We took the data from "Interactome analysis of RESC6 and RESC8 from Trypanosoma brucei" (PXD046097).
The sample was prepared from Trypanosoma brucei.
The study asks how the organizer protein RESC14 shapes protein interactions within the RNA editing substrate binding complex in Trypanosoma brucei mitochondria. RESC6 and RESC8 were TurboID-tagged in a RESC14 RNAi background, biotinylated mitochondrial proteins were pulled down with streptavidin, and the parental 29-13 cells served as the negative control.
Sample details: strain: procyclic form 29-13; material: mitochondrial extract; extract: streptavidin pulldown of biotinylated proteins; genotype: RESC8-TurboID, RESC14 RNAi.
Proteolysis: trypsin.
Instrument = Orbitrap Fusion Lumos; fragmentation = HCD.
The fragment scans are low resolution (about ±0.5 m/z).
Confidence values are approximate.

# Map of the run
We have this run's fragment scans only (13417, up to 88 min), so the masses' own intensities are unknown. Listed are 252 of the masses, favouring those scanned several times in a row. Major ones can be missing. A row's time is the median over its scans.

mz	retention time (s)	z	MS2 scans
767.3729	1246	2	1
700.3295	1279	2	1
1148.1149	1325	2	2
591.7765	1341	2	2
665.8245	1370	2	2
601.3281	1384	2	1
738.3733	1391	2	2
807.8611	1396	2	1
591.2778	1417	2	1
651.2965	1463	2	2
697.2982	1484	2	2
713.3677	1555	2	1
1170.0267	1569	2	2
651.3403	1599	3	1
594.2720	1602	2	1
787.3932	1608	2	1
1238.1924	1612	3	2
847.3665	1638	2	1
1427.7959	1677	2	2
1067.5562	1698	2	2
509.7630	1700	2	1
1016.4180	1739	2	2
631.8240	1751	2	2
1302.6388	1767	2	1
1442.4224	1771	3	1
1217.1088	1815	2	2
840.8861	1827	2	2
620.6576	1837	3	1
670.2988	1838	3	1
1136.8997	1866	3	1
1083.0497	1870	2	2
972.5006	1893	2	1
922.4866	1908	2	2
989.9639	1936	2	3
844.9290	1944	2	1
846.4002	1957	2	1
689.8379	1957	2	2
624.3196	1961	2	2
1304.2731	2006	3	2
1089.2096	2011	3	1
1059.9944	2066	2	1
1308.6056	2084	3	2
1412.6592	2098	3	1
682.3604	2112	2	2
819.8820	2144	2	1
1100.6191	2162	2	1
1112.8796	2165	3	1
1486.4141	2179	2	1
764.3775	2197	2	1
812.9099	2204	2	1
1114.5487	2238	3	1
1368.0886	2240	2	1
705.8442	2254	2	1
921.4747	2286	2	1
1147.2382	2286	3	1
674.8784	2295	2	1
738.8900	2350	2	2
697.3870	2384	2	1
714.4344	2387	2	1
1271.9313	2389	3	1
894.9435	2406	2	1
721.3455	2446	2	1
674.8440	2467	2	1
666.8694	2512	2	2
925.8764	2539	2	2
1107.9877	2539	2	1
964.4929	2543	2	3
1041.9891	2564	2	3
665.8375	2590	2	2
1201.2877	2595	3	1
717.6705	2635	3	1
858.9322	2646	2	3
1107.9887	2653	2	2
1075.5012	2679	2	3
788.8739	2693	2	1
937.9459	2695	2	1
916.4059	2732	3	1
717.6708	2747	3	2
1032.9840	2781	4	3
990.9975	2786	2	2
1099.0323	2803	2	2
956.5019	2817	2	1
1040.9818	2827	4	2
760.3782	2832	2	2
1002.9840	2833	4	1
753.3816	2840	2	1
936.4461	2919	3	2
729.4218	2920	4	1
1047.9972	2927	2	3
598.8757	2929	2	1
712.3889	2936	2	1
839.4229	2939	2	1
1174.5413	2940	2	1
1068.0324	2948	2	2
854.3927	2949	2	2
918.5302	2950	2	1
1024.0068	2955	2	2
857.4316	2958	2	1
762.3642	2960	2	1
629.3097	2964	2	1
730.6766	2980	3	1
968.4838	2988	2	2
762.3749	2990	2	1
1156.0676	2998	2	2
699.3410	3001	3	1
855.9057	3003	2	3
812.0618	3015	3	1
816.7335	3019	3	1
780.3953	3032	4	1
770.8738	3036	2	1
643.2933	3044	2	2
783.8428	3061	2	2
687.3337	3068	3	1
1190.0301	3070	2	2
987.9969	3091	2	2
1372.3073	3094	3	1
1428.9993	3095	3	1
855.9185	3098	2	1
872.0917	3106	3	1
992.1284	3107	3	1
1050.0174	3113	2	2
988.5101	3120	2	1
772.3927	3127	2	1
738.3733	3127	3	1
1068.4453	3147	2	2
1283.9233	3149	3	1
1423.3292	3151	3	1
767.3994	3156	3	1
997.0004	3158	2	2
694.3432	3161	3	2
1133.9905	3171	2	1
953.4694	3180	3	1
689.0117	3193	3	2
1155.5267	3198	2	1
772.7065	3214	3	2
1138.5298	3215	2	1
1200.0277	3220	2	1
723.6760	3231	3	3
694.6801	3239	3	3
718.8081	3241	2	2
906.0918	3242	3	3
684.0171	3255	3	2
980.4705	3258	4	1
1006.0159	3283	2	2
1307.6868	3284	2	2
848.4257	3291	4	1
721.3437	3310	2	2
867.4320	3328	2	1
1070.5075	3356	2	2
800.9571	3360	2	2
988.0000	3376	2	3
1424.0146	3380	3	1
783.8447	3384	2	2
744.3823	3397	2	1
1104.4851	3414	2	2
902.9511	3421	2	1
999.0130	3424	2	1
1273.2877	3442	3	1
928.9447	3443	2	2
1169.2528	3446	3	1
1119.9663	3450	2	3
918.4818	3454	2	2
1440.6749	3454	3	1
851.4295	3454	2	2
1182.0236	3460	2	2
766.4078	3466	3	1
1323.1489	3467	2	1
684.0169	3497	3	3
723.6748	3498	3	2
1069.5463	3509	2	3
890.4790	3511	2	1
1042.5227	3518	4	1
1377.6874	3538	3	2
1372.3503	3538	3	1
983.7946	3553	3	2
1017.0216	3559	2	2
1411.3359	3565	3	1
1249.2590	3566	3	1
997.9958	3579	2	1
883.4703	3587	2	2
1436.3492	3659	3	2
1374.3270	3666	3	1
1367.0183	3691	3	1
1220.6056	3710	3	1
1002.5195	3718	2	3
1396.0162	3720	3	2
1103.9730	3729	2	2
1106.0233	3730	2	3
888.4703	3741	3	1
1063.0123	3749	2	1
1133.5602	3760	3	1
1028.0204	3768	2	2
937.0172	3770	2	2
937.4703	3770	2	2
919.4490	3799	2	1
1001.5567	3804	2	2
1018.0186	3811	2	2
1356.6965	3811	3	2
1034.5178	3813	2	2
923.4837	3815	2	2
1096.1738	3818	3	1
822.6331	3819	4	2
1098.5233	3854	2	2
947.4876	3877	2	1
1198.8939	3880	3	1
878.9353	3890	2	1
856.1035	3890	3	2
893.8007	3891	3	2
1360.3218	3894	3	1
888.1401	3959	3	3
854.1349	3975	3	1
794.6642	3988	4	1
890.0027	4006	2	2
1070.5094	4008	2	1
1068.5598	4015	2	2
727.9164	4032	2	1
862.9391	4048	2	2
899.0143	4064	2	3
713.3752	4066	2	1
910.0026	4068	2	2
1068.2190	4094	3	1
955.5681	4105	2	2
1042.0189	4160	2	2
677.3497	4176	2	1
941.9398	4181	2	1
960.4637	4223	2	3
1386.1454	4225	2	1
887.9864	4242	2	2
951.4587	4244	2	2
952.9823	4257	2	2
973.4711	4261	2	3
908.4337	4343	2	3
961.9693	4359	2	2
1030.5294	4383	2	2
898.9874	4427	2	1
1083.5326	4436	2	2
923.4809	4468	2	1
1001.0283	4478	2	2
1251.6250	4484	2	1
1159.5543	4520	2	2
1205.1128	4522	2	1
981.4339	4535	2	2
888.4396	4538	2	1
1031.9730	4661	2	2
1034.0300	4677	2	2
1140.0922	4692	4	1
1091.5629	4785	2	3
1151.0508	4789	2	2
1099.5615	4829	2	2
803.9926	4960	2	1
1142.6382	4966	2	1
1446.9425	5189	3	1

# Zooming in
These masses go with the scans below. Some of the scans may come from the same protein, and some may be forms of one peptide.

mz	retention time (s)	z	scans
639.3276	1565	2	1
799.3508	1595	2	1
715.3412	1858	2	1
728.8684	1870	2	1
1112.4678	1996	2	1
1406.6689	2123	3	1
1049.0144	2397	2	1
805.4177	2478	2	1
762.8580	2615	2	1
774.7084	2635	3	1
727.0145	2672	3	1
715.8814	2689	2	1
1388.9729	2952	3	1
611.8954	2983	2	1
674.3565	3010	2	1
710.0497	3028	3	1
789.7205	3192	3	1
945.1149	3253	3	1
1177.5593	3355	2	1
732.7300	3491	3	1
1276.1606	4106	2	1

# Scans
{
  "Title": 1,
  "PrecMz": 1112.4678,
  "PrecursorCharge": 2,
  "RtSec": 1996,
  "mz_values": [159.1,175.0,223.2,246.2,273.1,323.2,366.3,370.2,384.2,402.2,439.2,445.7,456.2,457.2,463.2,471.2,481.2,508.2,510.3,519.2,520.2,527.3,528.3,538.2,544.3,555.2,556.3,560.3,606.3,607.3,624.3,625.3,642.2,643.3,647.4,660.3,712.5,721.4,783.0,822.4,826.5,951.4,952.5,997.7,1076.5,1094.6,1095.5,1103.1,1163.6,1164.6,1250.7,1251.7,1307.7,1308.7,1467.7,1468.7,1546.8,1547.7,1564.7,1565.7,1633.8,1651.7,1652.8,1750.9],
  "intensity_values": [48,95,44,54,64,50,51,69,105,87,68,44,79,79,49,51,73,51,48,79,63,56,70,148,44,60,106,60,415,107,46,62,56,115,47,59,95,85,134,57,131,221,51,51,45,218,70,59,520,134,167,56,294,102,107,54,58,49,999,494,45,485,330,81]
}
Peptide: GNTGGSVSPC(cam)GSPDETDSGTWR, 99%
From: Uncharacterized protein (Tb11.01.6320, Q381W5)
Peaks accounted for: 175.0 y1, 519.2 y4, 606.3 y5, 721.4 y6, 822.4 y7, 951.4 y8, 1163.6 y10, 1250.7 y11, 1307.7 y12, 1467.7 y13, 1564.7 y14, 783.0 y14++, 1651.7 y15, 826.5 y15++, 1750.9 y16, 273.1 b3, 660.3 b8, 1546.8 y14-H2O, 1633.8 y15-H2O, 370.2 b5-NH3, 456.2 b6-H2O, 457.2 b6-NH3, 555.2 b7-H2O, 556.3 b7-NH3, 643.3 b8-NH3, 159.1 W immonium, 607.3 y5 isotope, 952.5 y8 isotope, 1164.6 y10 isotope, 1251.7 y11 isotope, 1308.7 y12 isotope, 1468.7 y13 isotope, 1565.7 y14 isotope, 1652.8 y15 isotope

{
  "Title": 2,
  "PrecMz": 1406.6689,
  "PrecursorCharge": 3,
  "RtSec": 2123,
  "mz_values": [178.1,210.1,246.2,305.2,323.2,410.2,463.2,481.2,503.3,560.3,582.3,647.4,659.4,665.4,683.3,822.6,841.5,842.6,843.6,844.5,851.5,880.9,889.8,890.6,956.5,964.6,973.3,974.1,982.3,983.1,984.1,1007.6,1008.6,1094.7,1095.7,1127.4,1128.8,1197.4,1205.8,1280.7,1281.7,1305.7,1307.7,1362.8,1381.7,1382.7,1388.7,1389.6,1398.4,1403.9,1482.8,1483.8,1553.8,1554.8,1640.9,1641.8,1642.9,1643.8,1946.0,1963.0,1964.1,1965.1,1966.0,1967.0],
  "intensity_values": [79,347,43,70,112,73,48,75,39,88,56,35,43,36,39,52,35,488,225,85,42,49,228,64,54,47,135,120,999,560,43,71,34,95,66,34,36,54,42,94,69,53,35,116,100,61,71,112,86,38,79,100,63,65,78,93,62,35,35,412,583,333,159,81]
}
Peptide: unassigned

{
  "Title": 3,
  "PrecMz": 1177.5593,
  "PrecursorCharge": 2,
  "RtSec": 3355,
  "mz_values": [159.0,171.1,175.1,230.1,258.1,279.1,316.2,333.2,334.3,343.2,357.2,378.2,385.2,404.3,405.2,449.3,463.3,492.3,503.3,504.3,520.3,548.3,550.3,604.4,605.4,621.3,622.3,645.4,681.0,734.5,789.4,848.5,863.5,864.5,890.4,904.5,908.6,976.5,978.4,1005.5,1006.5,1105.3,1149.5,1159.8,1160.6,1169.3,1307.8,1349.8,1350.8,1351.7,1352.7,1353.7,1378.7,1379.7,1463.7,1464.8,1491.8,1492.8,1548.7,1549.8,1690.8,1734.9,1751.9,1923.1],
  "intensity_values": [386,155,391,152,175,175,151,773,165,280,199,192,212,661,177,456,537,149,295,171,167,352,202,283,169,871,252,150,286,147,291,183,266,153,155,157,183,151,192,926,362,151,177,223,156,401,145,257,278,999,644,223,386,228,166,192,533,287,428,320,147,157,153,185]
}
Peptide: AVYDVVQEVPNYENELSEEK, 99%
From: Dynein heavy chain, putative (Tb03.27F10.490, Q57WX6)
Peaks accounted for: 492.3 y4, 734.5 y6, 848.5 y7, 1351.7 y11, 171.1 b2, 449.3 b4, 548.3 b5, 904.5 b8, 258.1 y2-H2O, 1690.8 y14-NH3, 316.2 b3-H2O, 520.3 a5, 1349.8 a12, 1352.7 y11 isotope

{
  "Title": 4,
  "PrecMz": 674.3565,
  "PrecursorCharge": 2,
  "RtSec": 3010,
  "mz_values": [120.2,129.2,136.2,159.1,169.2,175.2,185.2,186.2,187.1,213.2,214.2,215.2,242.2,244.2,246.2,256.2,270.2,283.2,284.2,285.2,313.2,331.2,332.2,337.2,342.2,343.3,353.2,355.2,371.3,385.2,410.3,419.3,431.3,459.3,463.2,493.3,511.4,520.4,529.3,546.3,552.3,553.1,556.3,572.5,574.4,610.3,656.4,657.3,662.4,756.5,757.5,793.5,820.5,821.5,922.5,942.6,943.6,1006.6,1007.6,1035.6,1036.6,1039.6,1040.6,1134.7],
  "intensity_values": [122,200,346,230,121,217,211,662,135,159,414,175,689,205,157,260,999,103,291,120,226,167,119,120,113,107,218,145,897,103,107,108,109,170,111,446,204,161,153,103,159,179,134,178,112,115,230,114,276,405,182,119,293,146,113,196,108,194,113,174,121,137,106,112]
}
Peptide: NVVLEMPYASPK, 99%
From: Chaperonin Hsp60, mitochondrial, putative (Tb11.01.6680, Q381T1)
Peaks accounted for: 244.2 y2, 331.2 y3, 662.4 y6, 793.5 y7, 922.5 y8, 1035.6 y9, 1134.7 y10, 214.2 b2, 313.2 b3, 129.2 y1-H2O, 385.2 y4-NH3, 186.2 a2, 136.2 Y immonium, 1036.6 y9 isotope

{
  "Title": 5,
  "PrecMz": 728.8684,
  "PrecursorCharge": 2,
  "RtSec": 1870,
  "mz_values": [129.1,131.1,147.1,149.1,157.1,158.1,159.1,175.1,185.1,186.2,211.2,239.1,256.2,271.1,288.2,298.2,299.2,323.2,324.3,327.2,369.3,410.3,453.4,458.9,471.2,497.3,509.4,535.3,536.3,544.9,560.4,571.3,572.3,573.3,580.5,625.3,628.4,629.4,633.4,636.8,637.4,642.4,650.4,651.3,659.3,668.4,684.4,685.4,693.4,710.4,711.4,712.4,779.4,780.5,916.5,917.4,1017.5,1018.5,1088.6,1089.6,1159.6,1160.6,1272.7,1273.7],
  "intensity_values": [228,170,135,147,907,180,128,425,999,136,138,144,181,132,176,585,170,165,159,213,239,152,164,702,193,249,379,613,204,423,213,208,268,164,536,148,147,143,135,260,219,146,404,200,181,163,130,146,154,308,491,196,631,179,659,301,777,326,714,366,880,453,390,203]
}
Peptide: AIIAATHEDC(cam)SLR, 99%
From: Uncharacterized protein (Tb10.70.3940, Q38BP8)
Peaks accounted for: 175.1 y1, 288.2 y2, 535.3 y4, 650.4 y5, 779.4 y6, 916.5 y7, 458.9 y7++, 1017.5 y8, 509.4 y8++, 1088.6 y9, 544.9 y9++, 1159.6 y10, 580.5 y10++, 1272.7 y11, 636.8 y11++, 693.4 y12++, 185.1 b2, 298.2 b3, 369.3 b4, 157.1 a2 or y1-H2O, 536.3 y4 isotope, 651.3 y5 isotope, 780.5 y6 isotope, 917.4 y7 isotope, 1018.5 y8 isotope, 1089.6 y9 isotope, 1160.6 y10 isotope, 1273.7 y11 isotope

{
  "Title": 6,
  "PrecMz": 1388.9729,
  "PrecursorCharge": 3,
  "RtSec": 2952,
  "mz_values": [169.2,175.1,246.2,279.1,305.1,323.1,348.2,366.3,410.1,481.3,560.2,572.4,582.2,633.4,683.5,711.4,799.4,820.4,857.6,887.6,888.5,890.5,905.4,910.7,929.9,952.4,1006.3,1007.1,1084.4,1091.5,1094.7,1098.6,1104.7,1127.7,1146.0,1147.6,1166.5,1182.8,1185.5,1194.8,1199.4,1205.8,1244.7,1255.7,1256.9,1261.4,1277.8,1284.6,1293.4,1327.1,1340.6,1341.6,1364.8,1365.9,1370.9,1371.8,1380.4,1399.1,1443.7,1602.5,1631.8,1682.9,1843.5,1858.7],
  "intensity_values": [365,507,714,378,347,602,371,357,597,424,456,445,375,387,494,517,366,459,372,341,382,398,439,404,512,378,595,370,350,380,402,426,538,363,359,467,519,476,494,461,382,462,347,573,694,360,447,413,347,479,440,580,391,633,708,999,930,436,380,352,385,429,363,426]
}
Peptide: not identified

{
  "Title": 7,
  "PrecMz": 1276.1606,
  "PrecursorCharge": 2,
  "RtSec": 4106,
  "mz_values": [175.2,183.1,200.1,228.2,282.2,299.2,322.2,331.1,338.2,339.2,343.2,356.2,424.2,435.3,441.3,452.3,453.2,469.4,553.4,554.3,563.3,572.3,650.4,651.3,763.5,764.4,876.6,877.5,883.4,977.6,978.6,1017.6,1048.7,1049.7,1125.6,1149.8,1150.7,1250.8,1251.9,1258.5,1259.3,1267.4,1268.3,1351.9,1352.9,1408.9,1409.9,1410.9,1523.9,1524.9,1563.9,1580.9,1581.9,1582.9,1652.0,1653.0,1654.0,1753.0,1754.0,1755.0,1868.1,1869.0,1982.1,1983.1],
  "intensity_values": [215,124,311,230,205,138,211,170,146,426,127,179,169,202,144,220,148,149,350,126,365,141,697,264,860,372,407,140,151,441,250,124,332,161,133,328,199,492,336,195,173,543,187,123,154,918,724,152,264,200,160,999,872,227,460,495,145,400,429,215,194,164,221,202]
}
Peptide: QVAGLTNDTAGDGTTTATILSGAIFR, 99%
From: Chaperonin Hsp60, mitochondrial, putative (Tb11.01.6680, Q381T1)
Peaks accounted for: 175.2 y1, 322.2 y2, 435.3 y3, 563.3 y5, 650.4 y6, 763.5 y7, 876.6 y8, 977.6 y9, 1048.7 y10, 1149.8 y11, 1250.8 y12, 1351.9 y13, 1408.9 y14, 1523.9 y15, 1580.9 y16, 1652.0 y17, 1753.0 y18, 1868.1 y19, 1982.1 y20, 228.2 b2, 299.2 b3, 356.2 b4, 469.4 b5, 1563.9 y16-NH3, 282.2 b3-NH3, 338.2 b4-H2O, 339.2 b4-NH3, 452.3 b5-NH3, 553.4 b6-NH3, 883.4 b9-NH3, 1125.6 b12-H2O, 200.1 a2, 1267.4 p-H2O++, 554.3 b6-NH3 isotope, 651.3 y6 isotope, 764.4 y7 isotope, 877.5 y8 isotope, 978.6 y9 isotope, 1049.7 y10 isotope, 1150.7 y11 isotope, 1251.9 y12 isotope, 1409.9 y14 isotope, 1524.9 y15 isotope, 1581.9 y16 isotope, 1653.0 y17 isotope, 1754.0 y18 isotope, 1869.0 y19 isotope, 1983.1 y20 isotope

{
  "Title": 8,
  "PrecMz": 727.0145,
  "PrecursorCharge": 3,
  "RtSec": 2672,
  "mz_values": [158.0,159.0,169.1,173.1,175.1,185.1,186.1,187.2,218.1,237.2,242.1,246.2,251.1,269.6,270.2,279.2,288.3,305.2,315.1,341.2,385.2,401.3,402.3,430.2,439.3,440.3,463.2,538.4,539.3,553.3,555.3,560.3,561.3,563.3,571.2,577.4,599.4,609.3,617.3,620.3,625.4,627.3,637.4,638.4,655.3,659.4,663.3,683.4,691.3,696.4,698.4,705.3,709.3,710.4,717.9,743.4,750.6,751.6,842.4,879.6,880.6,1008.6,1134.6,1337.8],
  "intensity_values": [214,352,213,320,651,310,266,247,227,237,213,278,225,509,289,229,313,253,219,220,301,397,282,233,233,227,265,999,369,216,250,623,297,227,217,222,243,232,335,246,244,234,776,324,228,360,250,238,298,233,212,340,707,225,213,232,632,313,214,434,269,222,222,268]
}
Peptide: C(cam)GSDADHVTNNEELVHILR, 99%
From: Uncharacterized protein (Tb10.389.1590, Q389C8)
Peaks accounted for: 175.1 y1, 288.3 y2, 401.3 y3, 538.4 y4, 637.4 y5, 750.6 y6, 879.6 y7, 1008.6 y8, 1337.8 y11, 218.1 b2, 305.2 b3, 743.4 b7, 842.4 b8, 577.4 b11-H2O++, 463.2 a5 or b9-H2O++, 539.3 y4 isotope, 638.4 y5 isotope, 751.6 y6 isotope

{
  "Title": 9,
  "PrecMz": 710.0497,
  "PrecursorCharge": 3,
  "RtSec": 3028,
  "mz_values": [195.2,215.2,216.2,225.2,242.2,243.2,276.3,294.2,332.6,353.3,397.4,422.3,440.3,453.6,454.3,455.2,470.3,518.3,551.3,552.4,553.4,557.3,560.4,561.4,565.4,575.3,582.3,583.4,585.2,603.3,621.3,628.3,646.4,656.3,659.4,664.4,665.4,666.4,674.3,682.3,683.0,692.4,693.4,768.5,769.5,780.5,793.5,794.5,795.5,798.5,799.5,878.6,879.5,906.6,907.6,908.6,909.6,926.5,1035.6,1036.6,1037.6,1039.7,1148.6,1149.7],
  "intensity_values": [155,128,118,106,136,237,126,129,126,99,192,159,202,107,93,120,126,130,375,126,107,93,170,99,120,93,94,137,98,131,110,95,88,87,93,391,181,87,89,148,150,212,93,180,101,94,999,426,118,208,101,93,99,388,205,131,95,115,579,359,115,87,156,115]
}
Peptide: RPDAAH(ox)TITNGLLIANSGYK, 20% or RP(ox)DAAHTITNGLLIANSGYK, 10%
Localization is not certain.
From: Cilia- and flagella-associated protein 251 (Tb03.30P12.250, Q57ZE4), if the peptide is right
Fragments explained for the leading candidate: 454.3 y4, 1035.6 y10, 518.3 y10++, 575.3 y11++, 440.3 b4, 664.4 b6, 878.6 b8, 551.3 y5-NH3, 646.4 b6-H2O, 422.3 b4-H2O or b12+++, 552.4 y5-NH3 isotope, 665.4 b6 isotope, 1036.6 y10 isotope

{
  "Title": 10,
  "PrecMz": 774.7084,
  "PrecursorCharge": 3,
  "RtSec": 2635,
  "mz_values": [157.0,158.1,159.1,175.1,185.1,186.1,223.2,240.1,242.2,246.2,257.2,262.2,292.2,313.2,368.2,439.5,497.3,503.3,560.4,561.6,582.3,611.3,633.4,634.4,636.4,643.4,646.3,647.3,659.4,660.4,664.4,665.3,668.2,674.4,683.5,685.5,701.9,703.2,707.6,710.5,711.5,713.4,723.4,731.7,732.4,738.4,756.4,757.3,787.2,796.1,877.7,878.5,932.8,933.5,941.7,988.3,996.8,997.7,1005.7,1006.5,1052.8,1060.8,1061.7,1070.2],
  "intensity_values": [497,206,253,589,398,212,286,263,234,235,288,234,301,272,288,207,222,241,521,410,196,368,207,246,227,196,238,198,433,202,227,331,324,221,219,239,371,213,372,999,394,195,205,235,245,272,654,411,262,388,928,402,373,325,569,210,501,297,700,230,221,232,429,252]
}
Peptide: ALQQQYQQLVEDEDRSSER, 99%
From: Flagellar attachment zone protein 1 conserved domain-containing protein (Tb09.160.1160, Q38FS0)
Peaks accounted for: 175.1 y1, 634.4 y5, 497.3 y8++, 611.3 y10++, 668.2 y11++, 796.1 y13++, 877.7 y14++, 941.7 y15++, 1005.7 y16++, 185.1 b2, 313.2 b3, 988.3 b8, 665.3 b11++, 157.0 a2 or y1-H2O

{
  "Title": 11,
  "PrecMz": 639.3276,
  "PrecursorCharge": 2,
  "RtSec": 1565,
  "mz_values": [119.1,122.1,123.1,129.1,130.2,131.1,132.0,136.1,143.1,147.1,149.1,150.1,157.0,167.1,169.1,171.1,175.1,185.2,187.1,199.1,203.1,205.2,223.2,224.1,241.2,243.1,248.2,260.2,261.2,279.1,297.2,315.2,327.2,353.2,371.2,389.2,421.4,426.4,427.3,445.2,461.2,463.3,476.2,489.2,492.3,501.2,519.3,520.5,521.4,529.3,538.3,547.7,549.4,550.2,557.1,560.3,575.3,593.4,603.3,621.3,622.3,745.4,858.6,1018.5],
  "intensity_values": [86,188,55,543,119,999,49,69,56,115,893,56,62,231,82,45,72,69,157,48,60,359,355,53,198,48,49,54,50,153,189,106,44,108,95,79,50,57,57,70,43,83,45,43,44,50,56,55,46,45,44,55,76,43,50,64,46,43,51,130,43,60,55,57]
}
Peptide: QM(ox)LSGTPASTLR, 40% or SDQSRLDSELK, 15% or QMLSGTP(ox)ASTLR, 10%
From: FHA domain-containing protein (Tb11.01.2930, Q383G4), if the peptide is right
Fragments explained for the leading candidate: 175.1 y1, 745.4 y7, 157.0 y1-H2O, 529.3 y5-H2O, 248.2 a2, 371.2 b3-H2O or y3-H2O

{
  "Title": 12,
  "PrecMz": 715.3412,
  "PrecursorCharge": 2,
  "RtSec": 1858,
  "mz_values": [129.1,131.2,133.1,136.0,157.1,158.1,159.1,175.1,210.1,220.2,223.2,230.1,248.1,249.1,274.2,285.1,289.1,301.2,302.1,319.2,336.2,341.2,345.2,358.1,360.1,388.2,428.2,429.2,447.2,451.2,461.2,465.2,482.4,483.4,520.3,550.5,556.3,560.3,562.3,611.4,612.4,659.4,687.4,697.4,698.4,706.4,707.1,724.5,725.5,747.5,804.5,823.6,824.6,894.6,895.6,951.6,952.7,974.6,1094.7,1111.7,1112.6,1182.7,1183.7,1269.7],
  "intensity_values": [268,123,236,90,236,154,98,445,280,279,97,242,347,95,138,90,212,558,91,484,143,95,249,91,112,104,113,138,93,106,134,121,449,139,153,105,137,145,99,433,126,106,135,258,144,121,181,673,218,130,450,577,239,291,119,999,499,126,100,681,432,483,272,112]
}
Peptide: C(cam)SAC(cam)GAVIEHAVR, 99%
From: DUF3456 domain-containing protein (Tb11.02.2840, Q385Q0)
Peaks accounted for: 175.1 y1, 274.2 y2, 345.2 y3, 482.4 y4, 611.4 y5, 724.5 y6, 823.6 y7, 894.6 y8, 951.6 y9, 1111.7 y10, 556.3 y10++, 1182.7 y11, 1269.7 y12, 248.1 b2, 319.2 b3, 157.1 y1-H2O, 230.1 b2-H2O, 301.2 b3-H2O, 461.2 b4-H2O, 133.1 a1, 220.2 a2, 451.2 a4, 483.4 y4 isotope, 612.4 y5 isotope, 725.5 y6 isotope, 824.6 y7 isotope, 895.6 y8 isotope, 952.7 y9 isotope, 1112.6 y10 isotope, 1183.7 y11 isotope

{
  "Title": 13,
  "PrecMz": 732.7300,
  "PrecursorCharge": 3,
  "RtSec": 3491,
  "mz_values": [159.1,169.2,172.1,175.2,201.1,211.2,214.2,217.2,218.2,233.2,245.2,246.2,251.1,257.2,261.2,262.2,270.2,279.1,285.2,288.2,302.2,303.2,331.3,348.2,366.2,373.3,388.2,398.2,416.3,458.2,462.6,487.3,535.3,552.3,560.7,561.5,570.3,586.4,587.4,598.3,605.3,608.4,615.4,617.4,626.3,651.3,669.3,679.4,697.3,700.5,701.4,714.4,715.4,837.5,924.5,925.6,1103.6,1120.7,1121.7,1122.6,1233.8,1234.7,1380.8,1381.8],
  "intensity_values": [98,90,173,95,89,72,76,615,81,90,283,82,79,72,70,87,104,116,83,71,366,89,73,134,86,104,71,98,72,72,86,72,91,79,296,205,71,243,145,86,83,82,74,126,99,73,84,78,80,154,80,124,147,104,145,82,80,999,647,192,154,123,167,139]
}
Peptide: MLGVGASSLFLPVSHNPTVNR, 99%
From: Uncharacterized protein (Tb11.01.6320, Q381W5)
Peaks accounted for: 175.2 y1, 388.2 y3, 586.4 y5, 700.5 y6, 837.5 y7, 924.5 y8, 1120.7 y10, 560.7 y10++, 1233.8 y11, 617.4 y11++, 1380.8 y12, 245.2 b2, 302.2 b3, 201.1 b4++, 458.2 b5, 1103.6 y10-NH3, 608.4 y11-H2O++, 598.3 b7-H2O, 217.2 a2, 373.3 a4, 701.4 y6 isotope, 925.6 y8 isotope, 1121.7 y10 isotope, 1234.7 y11 isotope, 1381.8 y12 isotope

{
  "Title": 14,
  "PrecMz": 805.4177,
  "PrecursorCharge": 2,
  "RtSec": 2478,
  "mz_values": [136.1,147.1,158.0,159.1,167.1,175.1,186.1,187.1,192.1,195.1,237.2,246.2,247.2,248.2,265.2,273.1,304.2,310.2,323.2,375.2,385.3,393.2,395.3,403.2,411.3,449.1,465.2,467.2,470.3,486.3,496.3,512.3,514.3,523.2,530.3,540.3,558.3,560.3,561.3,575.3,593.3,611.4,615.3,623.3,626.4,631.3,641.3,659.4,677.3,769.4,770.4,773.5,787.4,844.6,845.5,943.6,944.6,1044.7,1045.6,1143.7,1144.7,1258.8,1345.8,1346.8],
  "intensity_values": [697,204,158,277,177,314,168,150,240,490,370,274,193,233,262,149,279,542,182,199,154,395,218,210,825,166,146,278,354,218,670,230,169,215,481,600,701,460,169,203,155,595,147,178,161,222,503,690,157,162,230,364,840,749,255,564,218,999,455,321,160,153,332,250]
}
Peptide: YTSDVTVAFRPPEK, 99%
From: Uncharacterized protein (Tb11.01.6320, Q381W5)
Peaks accounted for: 147.1 y1, 470.3 y4, 626.4 y5, 773.5 y6, 844.6 y7, 943.6 y8, 1044.7 y9, 1143.7 y10, 1258.8 y11, 1345.8 y12, 265.2 b2, 467.2 b4, 248.2 b2-NH3, 237.2 a2, 845.5 y7 isotope, 944.6 y8 isotope, 1045.6 y9 isotope, 1144.7 y10 isotope, 1346.8 y12 isotope

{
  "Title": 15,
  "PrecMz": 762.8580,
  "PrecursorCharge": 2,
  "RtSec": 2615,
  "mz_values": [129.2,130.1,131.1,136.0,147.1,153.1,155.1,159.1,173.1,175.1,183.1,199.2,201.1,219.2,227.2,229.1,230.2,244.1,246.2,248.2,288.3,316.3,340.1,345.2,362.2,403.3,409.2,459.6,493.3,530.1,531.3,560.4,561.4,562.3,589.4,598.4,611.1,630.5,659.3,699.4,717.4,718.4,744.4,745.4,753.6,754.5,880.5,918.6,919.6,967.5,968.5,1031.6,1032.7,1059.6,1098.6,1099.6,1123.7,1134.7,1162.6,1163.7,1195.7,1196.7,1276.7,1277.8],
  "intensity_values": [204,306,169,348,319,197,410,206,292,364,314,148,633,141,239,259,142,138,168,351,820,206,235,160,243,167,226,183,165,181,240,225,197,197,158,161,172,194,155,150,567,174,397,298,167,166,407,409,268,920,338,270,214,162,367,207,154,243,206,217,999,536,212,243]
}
Peptide: EAEPMSYSVQDIR, 99%
From: 4-hydroxybenzoate polyprenyltransferase, mitochondrial (Tb11.01.1130, Q383Z3)
Peaks accounted for: 175.1 y1, 288.3 y2, 403.3 y3, 531.3 y4, 630.5 y5, 717.4 y6, 880.5 y7, 967.5 y8, 1098.6 y9, 1195.7 y10, 598.4 y10++, 201.1 b2, 183.1 b2-H2O, 409.2 b4-H2O, 173.1 a2, 136.0 Y immonium, 718.4 y6 isotope, 968.5 y8 isotope, 1099.6 y9 isotope, 1196.7 y10 isotope

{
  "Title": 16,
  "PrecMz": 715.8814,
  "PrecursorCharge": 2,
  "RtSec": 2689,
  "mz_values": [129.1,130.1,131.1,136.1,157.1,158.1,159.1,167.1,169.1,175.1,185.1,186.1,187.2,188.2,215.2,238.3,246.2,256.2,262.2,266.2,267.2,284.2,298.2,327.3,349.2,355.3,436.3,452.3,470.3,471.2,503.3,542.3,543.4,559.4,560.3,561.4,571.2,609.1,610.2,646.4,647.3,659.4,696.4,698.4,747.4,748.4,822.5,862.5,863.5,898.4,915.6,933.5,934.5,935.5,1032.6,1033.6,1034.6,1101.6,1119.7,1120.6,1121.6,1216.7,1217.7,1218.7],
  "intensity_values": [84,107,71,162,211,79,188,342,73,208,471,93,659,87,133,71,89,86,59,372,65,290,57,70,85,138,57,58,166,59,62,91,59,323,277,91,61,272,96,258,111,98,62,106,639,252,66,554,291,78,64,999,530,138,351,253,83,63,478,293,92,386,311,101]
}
Peptide: TLPSVADTSPLSSR, 99%
From: Uncharacterized protein (Tb10.70.3940, Q38BP8)
Peaks accounted for: 175.1 y1, 262.2 y2, 349.2 y3, 559.4 y5, 646.4 y6, 747.4 y7, 862.5 y8, 933.5 y9, 1032.6 y10, 1119.7 y11, 1216.7 y12, 609.1 y12++, 215.2 b2, 157.1 y1-H2O, 542.3 y5-NH3, 915.6 y9-H2O, 1101.6 y11-H2O, 187.2 a2, 284.2 a3, 470.3 a5, 647.3 y6 isotope, 748.4 y7 isotope, 863.5 y8 isotope, 934.5 y9 isotope, 1033.6 y10 isotope, 1120.6 y11 isotope, 1217.7 y12 isotope

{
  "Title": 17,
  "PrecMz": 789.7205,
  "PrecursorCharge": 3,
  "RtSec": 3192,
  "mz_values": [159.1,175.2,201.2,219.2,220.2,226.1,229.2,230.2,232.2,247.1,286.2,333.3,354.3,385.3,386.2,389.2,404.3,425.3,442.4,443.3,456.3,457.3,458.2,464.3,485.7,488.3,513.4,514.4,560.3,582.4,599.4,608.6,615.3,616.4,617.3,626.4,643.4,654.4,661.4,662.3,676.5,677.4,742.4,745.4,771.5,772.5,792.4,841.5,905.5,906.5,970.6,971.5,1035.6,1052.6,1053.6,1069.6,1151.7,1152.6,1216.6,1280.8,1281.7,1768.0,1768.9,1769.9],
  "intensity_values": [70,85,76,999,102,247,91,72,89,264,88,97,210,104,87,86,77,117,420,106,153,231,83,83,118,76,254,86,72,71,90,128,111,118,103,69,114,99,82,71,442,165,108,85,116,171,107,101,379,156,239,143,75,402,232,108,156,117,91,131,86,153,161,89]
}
Peptide: M(ox)VPQKPMC(cam)VEVFNDYAPLGR, 98%
From: Elongation factor 1-alpha 1 (TEF1, P86934)
Peaks accounted for: 175.2 y1, 232.2 y2, 442.4 y4, 513.4 y5, 676.5 y6, 905.5 y8, 1052.6 y9, 1151.7 y10, 1280.8 y11, 1768.0 y15, 247.1 b2, 1216.6 b10, 425.3 y4-NH3, 1035.6 y9-NH3, 229.2 b2-H2O, 582.4 b5-H2O, 970.6 b8-H2O, 1069.6 b9-H2O, 219.2 a2, 443.3 y4 isotope, 514.4 y5 isotope, 677.4 y6 isotope, 906.5 y8 isotope, 1053.6 y9 isotope, 1152.6 y10 isotope, 1281.7 y11 isotope, 1768.9 y15 isotope

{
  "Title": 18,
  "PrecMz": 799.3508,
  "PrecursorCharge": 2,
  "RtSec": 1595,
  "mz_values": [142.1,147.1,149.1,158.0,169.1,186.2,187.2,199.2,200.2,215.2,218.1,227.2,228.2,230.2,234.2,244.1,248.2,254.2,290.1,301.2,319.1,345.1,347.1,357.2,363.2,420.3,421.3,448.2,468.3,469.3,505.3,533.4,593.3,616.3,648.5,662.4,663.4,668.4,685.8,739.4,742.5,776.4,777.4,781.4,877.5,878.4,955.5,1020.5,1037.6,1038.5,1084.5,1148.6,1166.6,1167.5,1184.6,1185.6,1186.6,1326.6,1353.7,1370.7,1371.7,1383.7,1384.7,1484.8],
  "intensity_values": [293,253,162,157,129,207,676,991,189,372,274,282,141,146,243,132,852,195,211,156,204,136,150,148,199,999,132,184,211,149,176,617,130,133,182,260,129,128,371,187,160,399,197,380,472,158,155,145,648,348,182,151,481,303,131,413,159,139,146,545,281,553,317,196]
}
Peptide: ITGC(cam)EC(cam)TNEIGDTK, 99%
From: Uncharacterized protein (Tb11.01.6320, Q381W5)
Peaks accounted for: 147.1 y1, 248.2 y2, 363.2 y3, 420.3 y4, 533.4 y5, 662.4 y6, 776.4 y7, 877.5 y8, 1037.6 y9, 1166.6 y10, 1326.6 y11, 1383.7 y12, 1484.8 y13, 215.2 b2, 230.2 y2-H2O, 1020.5 y9-NH3, 1148.6 y10-H2O, 254.2 b3-H2O, 187.2 a2, 244.1 a3, 421.3 y4 isotope, 663.4 y6 isotope, 777.4 y7 isotope, 878.4 y8 isotope, 1038.5 y9 isotope, 1167.5 y10 isotope, 1384.7 y12 isotope

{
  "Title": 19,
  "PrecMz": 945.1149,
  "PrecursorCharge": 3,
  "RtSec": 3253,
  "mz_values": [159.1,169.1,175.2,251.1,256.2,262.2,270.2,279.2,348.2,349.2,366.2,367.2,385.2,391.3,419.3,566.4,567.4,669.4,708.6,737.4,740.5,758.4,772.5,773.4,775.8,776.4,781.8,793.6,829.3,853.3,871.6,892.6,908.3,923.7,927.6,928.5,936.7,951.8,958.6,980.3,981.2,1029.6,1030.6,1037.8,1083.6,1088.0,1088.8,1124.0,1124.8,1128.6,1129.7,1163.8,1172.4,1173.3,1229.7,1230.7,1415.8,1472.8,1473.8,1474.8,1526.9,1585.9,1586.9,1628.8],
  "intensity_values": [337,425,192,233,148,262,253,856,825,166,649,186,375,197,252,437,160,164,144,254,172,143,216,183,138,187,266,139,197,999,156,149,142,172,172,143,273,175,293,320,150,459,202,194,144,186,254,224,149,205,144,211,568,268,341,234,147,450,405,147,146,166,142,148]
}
Peptide: GNKTGGTGVGNSGGASGNETGSGGVGGGNANKR, 90%
From: Cleavage and polyadenylation specificity factor subunit 5 (Tb07.27M11.990, Q57WN8)
Peaks accounted for: 175.2 y1, 772.5 b9, 829.3 b10, 737.4 b18++, 1088.0 b27++

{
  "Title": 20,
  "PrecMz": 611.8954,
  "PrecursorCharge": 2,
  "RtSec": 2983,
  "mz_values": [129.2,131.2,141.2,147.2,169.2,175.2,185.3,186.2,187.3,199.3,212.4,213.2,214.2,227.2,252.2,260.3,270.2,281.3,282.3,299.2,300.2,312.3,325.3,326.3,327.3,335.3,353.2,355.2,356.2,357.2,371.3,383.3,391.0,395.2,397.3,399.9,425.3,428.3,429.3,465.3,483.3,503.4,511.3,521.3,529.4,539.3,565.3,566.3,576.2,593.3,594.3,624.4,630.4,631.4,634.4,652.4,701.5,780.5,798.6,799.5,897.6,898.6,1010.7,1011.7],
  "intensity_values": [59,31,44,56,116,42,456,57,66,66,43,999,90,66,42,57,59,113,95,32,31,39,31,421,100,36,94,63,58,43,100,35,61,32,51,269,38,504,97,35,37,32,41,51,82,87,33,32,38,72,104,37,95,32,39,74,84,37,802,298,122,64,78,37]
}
Peptide: VLIVPATTPAIK, 99%
From: FAD-binding domain-containing protein (Tb08.10K10.850, Q57YQ3)
Peaks accounted for: 147.2 y1, 260.3 y2, 428.3 y4, 529.4 y5, 630.4 y6, 701.5 y7, 798.6 y8, 399.9 y8++, 897.6 y9, 1010.7 y10, 213.2 b2, 326.3 b3, 425.3 b4, 129.2 y1-H2O, 511.3 y5-H2O, 780.5 y8-H2O, 185.3 a2, 397.3 a4, 429.3 y4 isotope, 631.4 y6 isotope, 799.5 y8 isotope, 898.6 y9 isotope, 1011.7 y10 isotope

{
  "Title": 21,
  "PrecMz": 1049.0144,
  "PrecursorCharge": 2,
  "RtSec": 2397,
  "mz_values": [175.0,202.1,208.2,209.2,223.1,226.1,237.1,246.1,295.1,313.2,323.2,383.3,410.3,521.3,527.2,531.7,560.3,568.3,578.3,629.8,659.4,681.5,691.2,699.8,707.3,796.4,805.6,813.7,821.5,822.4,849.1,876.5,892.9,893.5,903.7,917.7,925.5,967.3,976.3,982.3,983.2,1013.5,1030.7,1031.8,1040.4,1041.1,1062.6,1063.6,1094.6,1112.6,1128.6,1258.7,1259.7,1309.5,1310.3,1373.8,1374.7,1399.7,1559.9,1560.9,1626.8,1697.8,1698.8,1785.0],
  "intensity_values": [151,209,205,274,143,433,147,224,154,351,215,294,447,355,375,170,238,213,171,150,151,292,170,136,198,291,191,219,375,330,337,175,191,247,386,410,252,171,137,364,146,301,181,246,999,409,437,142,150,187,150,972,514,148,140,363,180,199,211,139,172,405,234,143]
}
Peptide: QPSPQWDPVHEDINAHVK, 99%
From: Uncharacterized protein (Tb08.26A17.130, Q57XF5)
Peaks accounted for: 246.1 y2, 383.3 y3, 568.3 y5, 681.5 y6, 796.4 y7, 925.5 y8, 1062.6 y9, 531.7 y9++, 1258.7 y11, 629.8 y11++, 1373.8 y12, 1559.9 y13, 1785.0 y15, 226.1 b2, 313.2 b3, 410.3 b4, 208.2 b2-H2O, 209.2 b2-NH3, 295.1 b3-H2O, 521.3 b5-NH3, 707.3 b6-NH3, 821.5 b7-H2O, 1399.7 b12-NH3, 1626.8 b14-NH3, 1697.8 b15-NH3, 1040.4 p-H2O++, 1063.6 y9 isotope, 1259.7 y11 isotope, 1374.7 y12 isotope, 1560.9 y13 isotope, 1698.8 b15-NH3 isotope

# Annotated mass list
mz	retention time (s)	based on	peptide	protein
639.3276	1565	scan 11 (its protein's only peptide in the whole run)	QM(ox)LSGTPASTLR (only a guess)	FHA domain-containing protein (Q383G4), if the peptide is right (rests on one peptide)
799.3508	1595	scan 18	ITGC(cam)EC(cam)TNEIGDTK	Uncharacterized protein (Q381W5)
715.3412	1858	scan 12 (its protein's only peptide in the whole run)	C(cam)SAC(cam)GAVIEHAVR	DUF3456 domain-containing protein (Q385Q0) (rests on one peptide)
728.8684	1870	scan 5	AIIAATHEDC(cam)SLR	Uncharacterized protein (Q38BP8)
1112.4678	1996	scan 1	GNTGGSVSPC(cam)GSPDETDSGTWR	Uncharacterized protein (Q381W5)
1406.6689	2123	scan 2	unknown	-
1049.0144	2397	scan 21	QPSPQWDPVHEDINAHVK	Tb08.26A17.130
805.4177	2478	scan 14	YTSDVTVAFRPPEK	Uncharacterized protein (Q381W5)
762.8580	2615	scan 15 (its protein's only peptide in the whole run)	EAEPMSYSVQDIR	4-hydroxybenzoate polyprenyltransferase, mitochondrial (Q383Z3) (rests on one peptide)
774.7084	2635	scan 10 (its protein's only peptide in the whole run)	ALQQQYQQLVEDEDRSSER	Flagellar attachment zone protein 1 conserved domain-containing protein (Q38FS0) (rests on one peptide)
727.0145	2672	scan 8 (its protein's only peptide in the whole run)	C(cam)GSDADHVTNNEELVHILR	Uncharacterized protein (Q389C8) (rests on one peptide)
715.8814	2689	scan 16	TLPSVADTSPLSSR	Uncharacterized protein (Q38BP8)
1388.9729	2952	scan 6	unknown	-
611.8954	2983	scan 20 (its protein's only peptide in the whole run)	VLIVPATTPAIK	Tb08.10K10.850 (rests on one peptide)
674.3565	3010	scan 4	NVVLEMPYASPK	Chaperonin Hsp60, mitochondrial, putative (Q381T1)
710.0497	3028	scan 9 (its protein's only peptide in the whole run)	RPDAAH(ox)TITNGLLIANSGYK (only a guess)	Tb03.30P12.250, if the peptide is right (rests on one peptide)
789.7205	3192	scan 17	M(ox)VPQKPMC(cam)VEVFNDYAPLGR	TEF1
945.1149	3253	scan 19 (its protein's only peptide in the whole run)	GNKTGGTGVGNSGGASGNETGSGGVGGGNANKR	Tb07.27M11.990 (rests on one peptide)
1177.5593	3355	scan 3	AVYDVVQEVPNYENELSEEK	Tb03.27F10.490
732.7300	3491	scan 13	MLGVGASSLFLPVSHNPTVNR	Uncharacterized protein (Q381W5)
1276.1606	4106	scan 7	QVAGLTNDTAGDGTTTATILSGAIFR	Chaperonin Hsp60, mitochondrial, putative (Q381T1)

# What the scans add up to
- Scans 1, 13, 14 and 18: 4 peptides of Uncharacterized protein (Tb11.01.6320, Q381W5). These scans cover residues 35-56, 280-293, 468-488 and 523-536 of its 547 residues.
- Scans 4 and 7: 2 peptides of Chaperonin Hsp60, mitochondrial, putative (Tb11.01.6680, Q381T1). These scans cover residues 50-61 and 89-114 of its 594 residues.
- Scans 5 and 16: 2 peptides of Uncharacterized protein (Tb10.70.3940, Q38BP8). These scans cover residues 1003-1016 and 1657-1669 of its 1802 residues.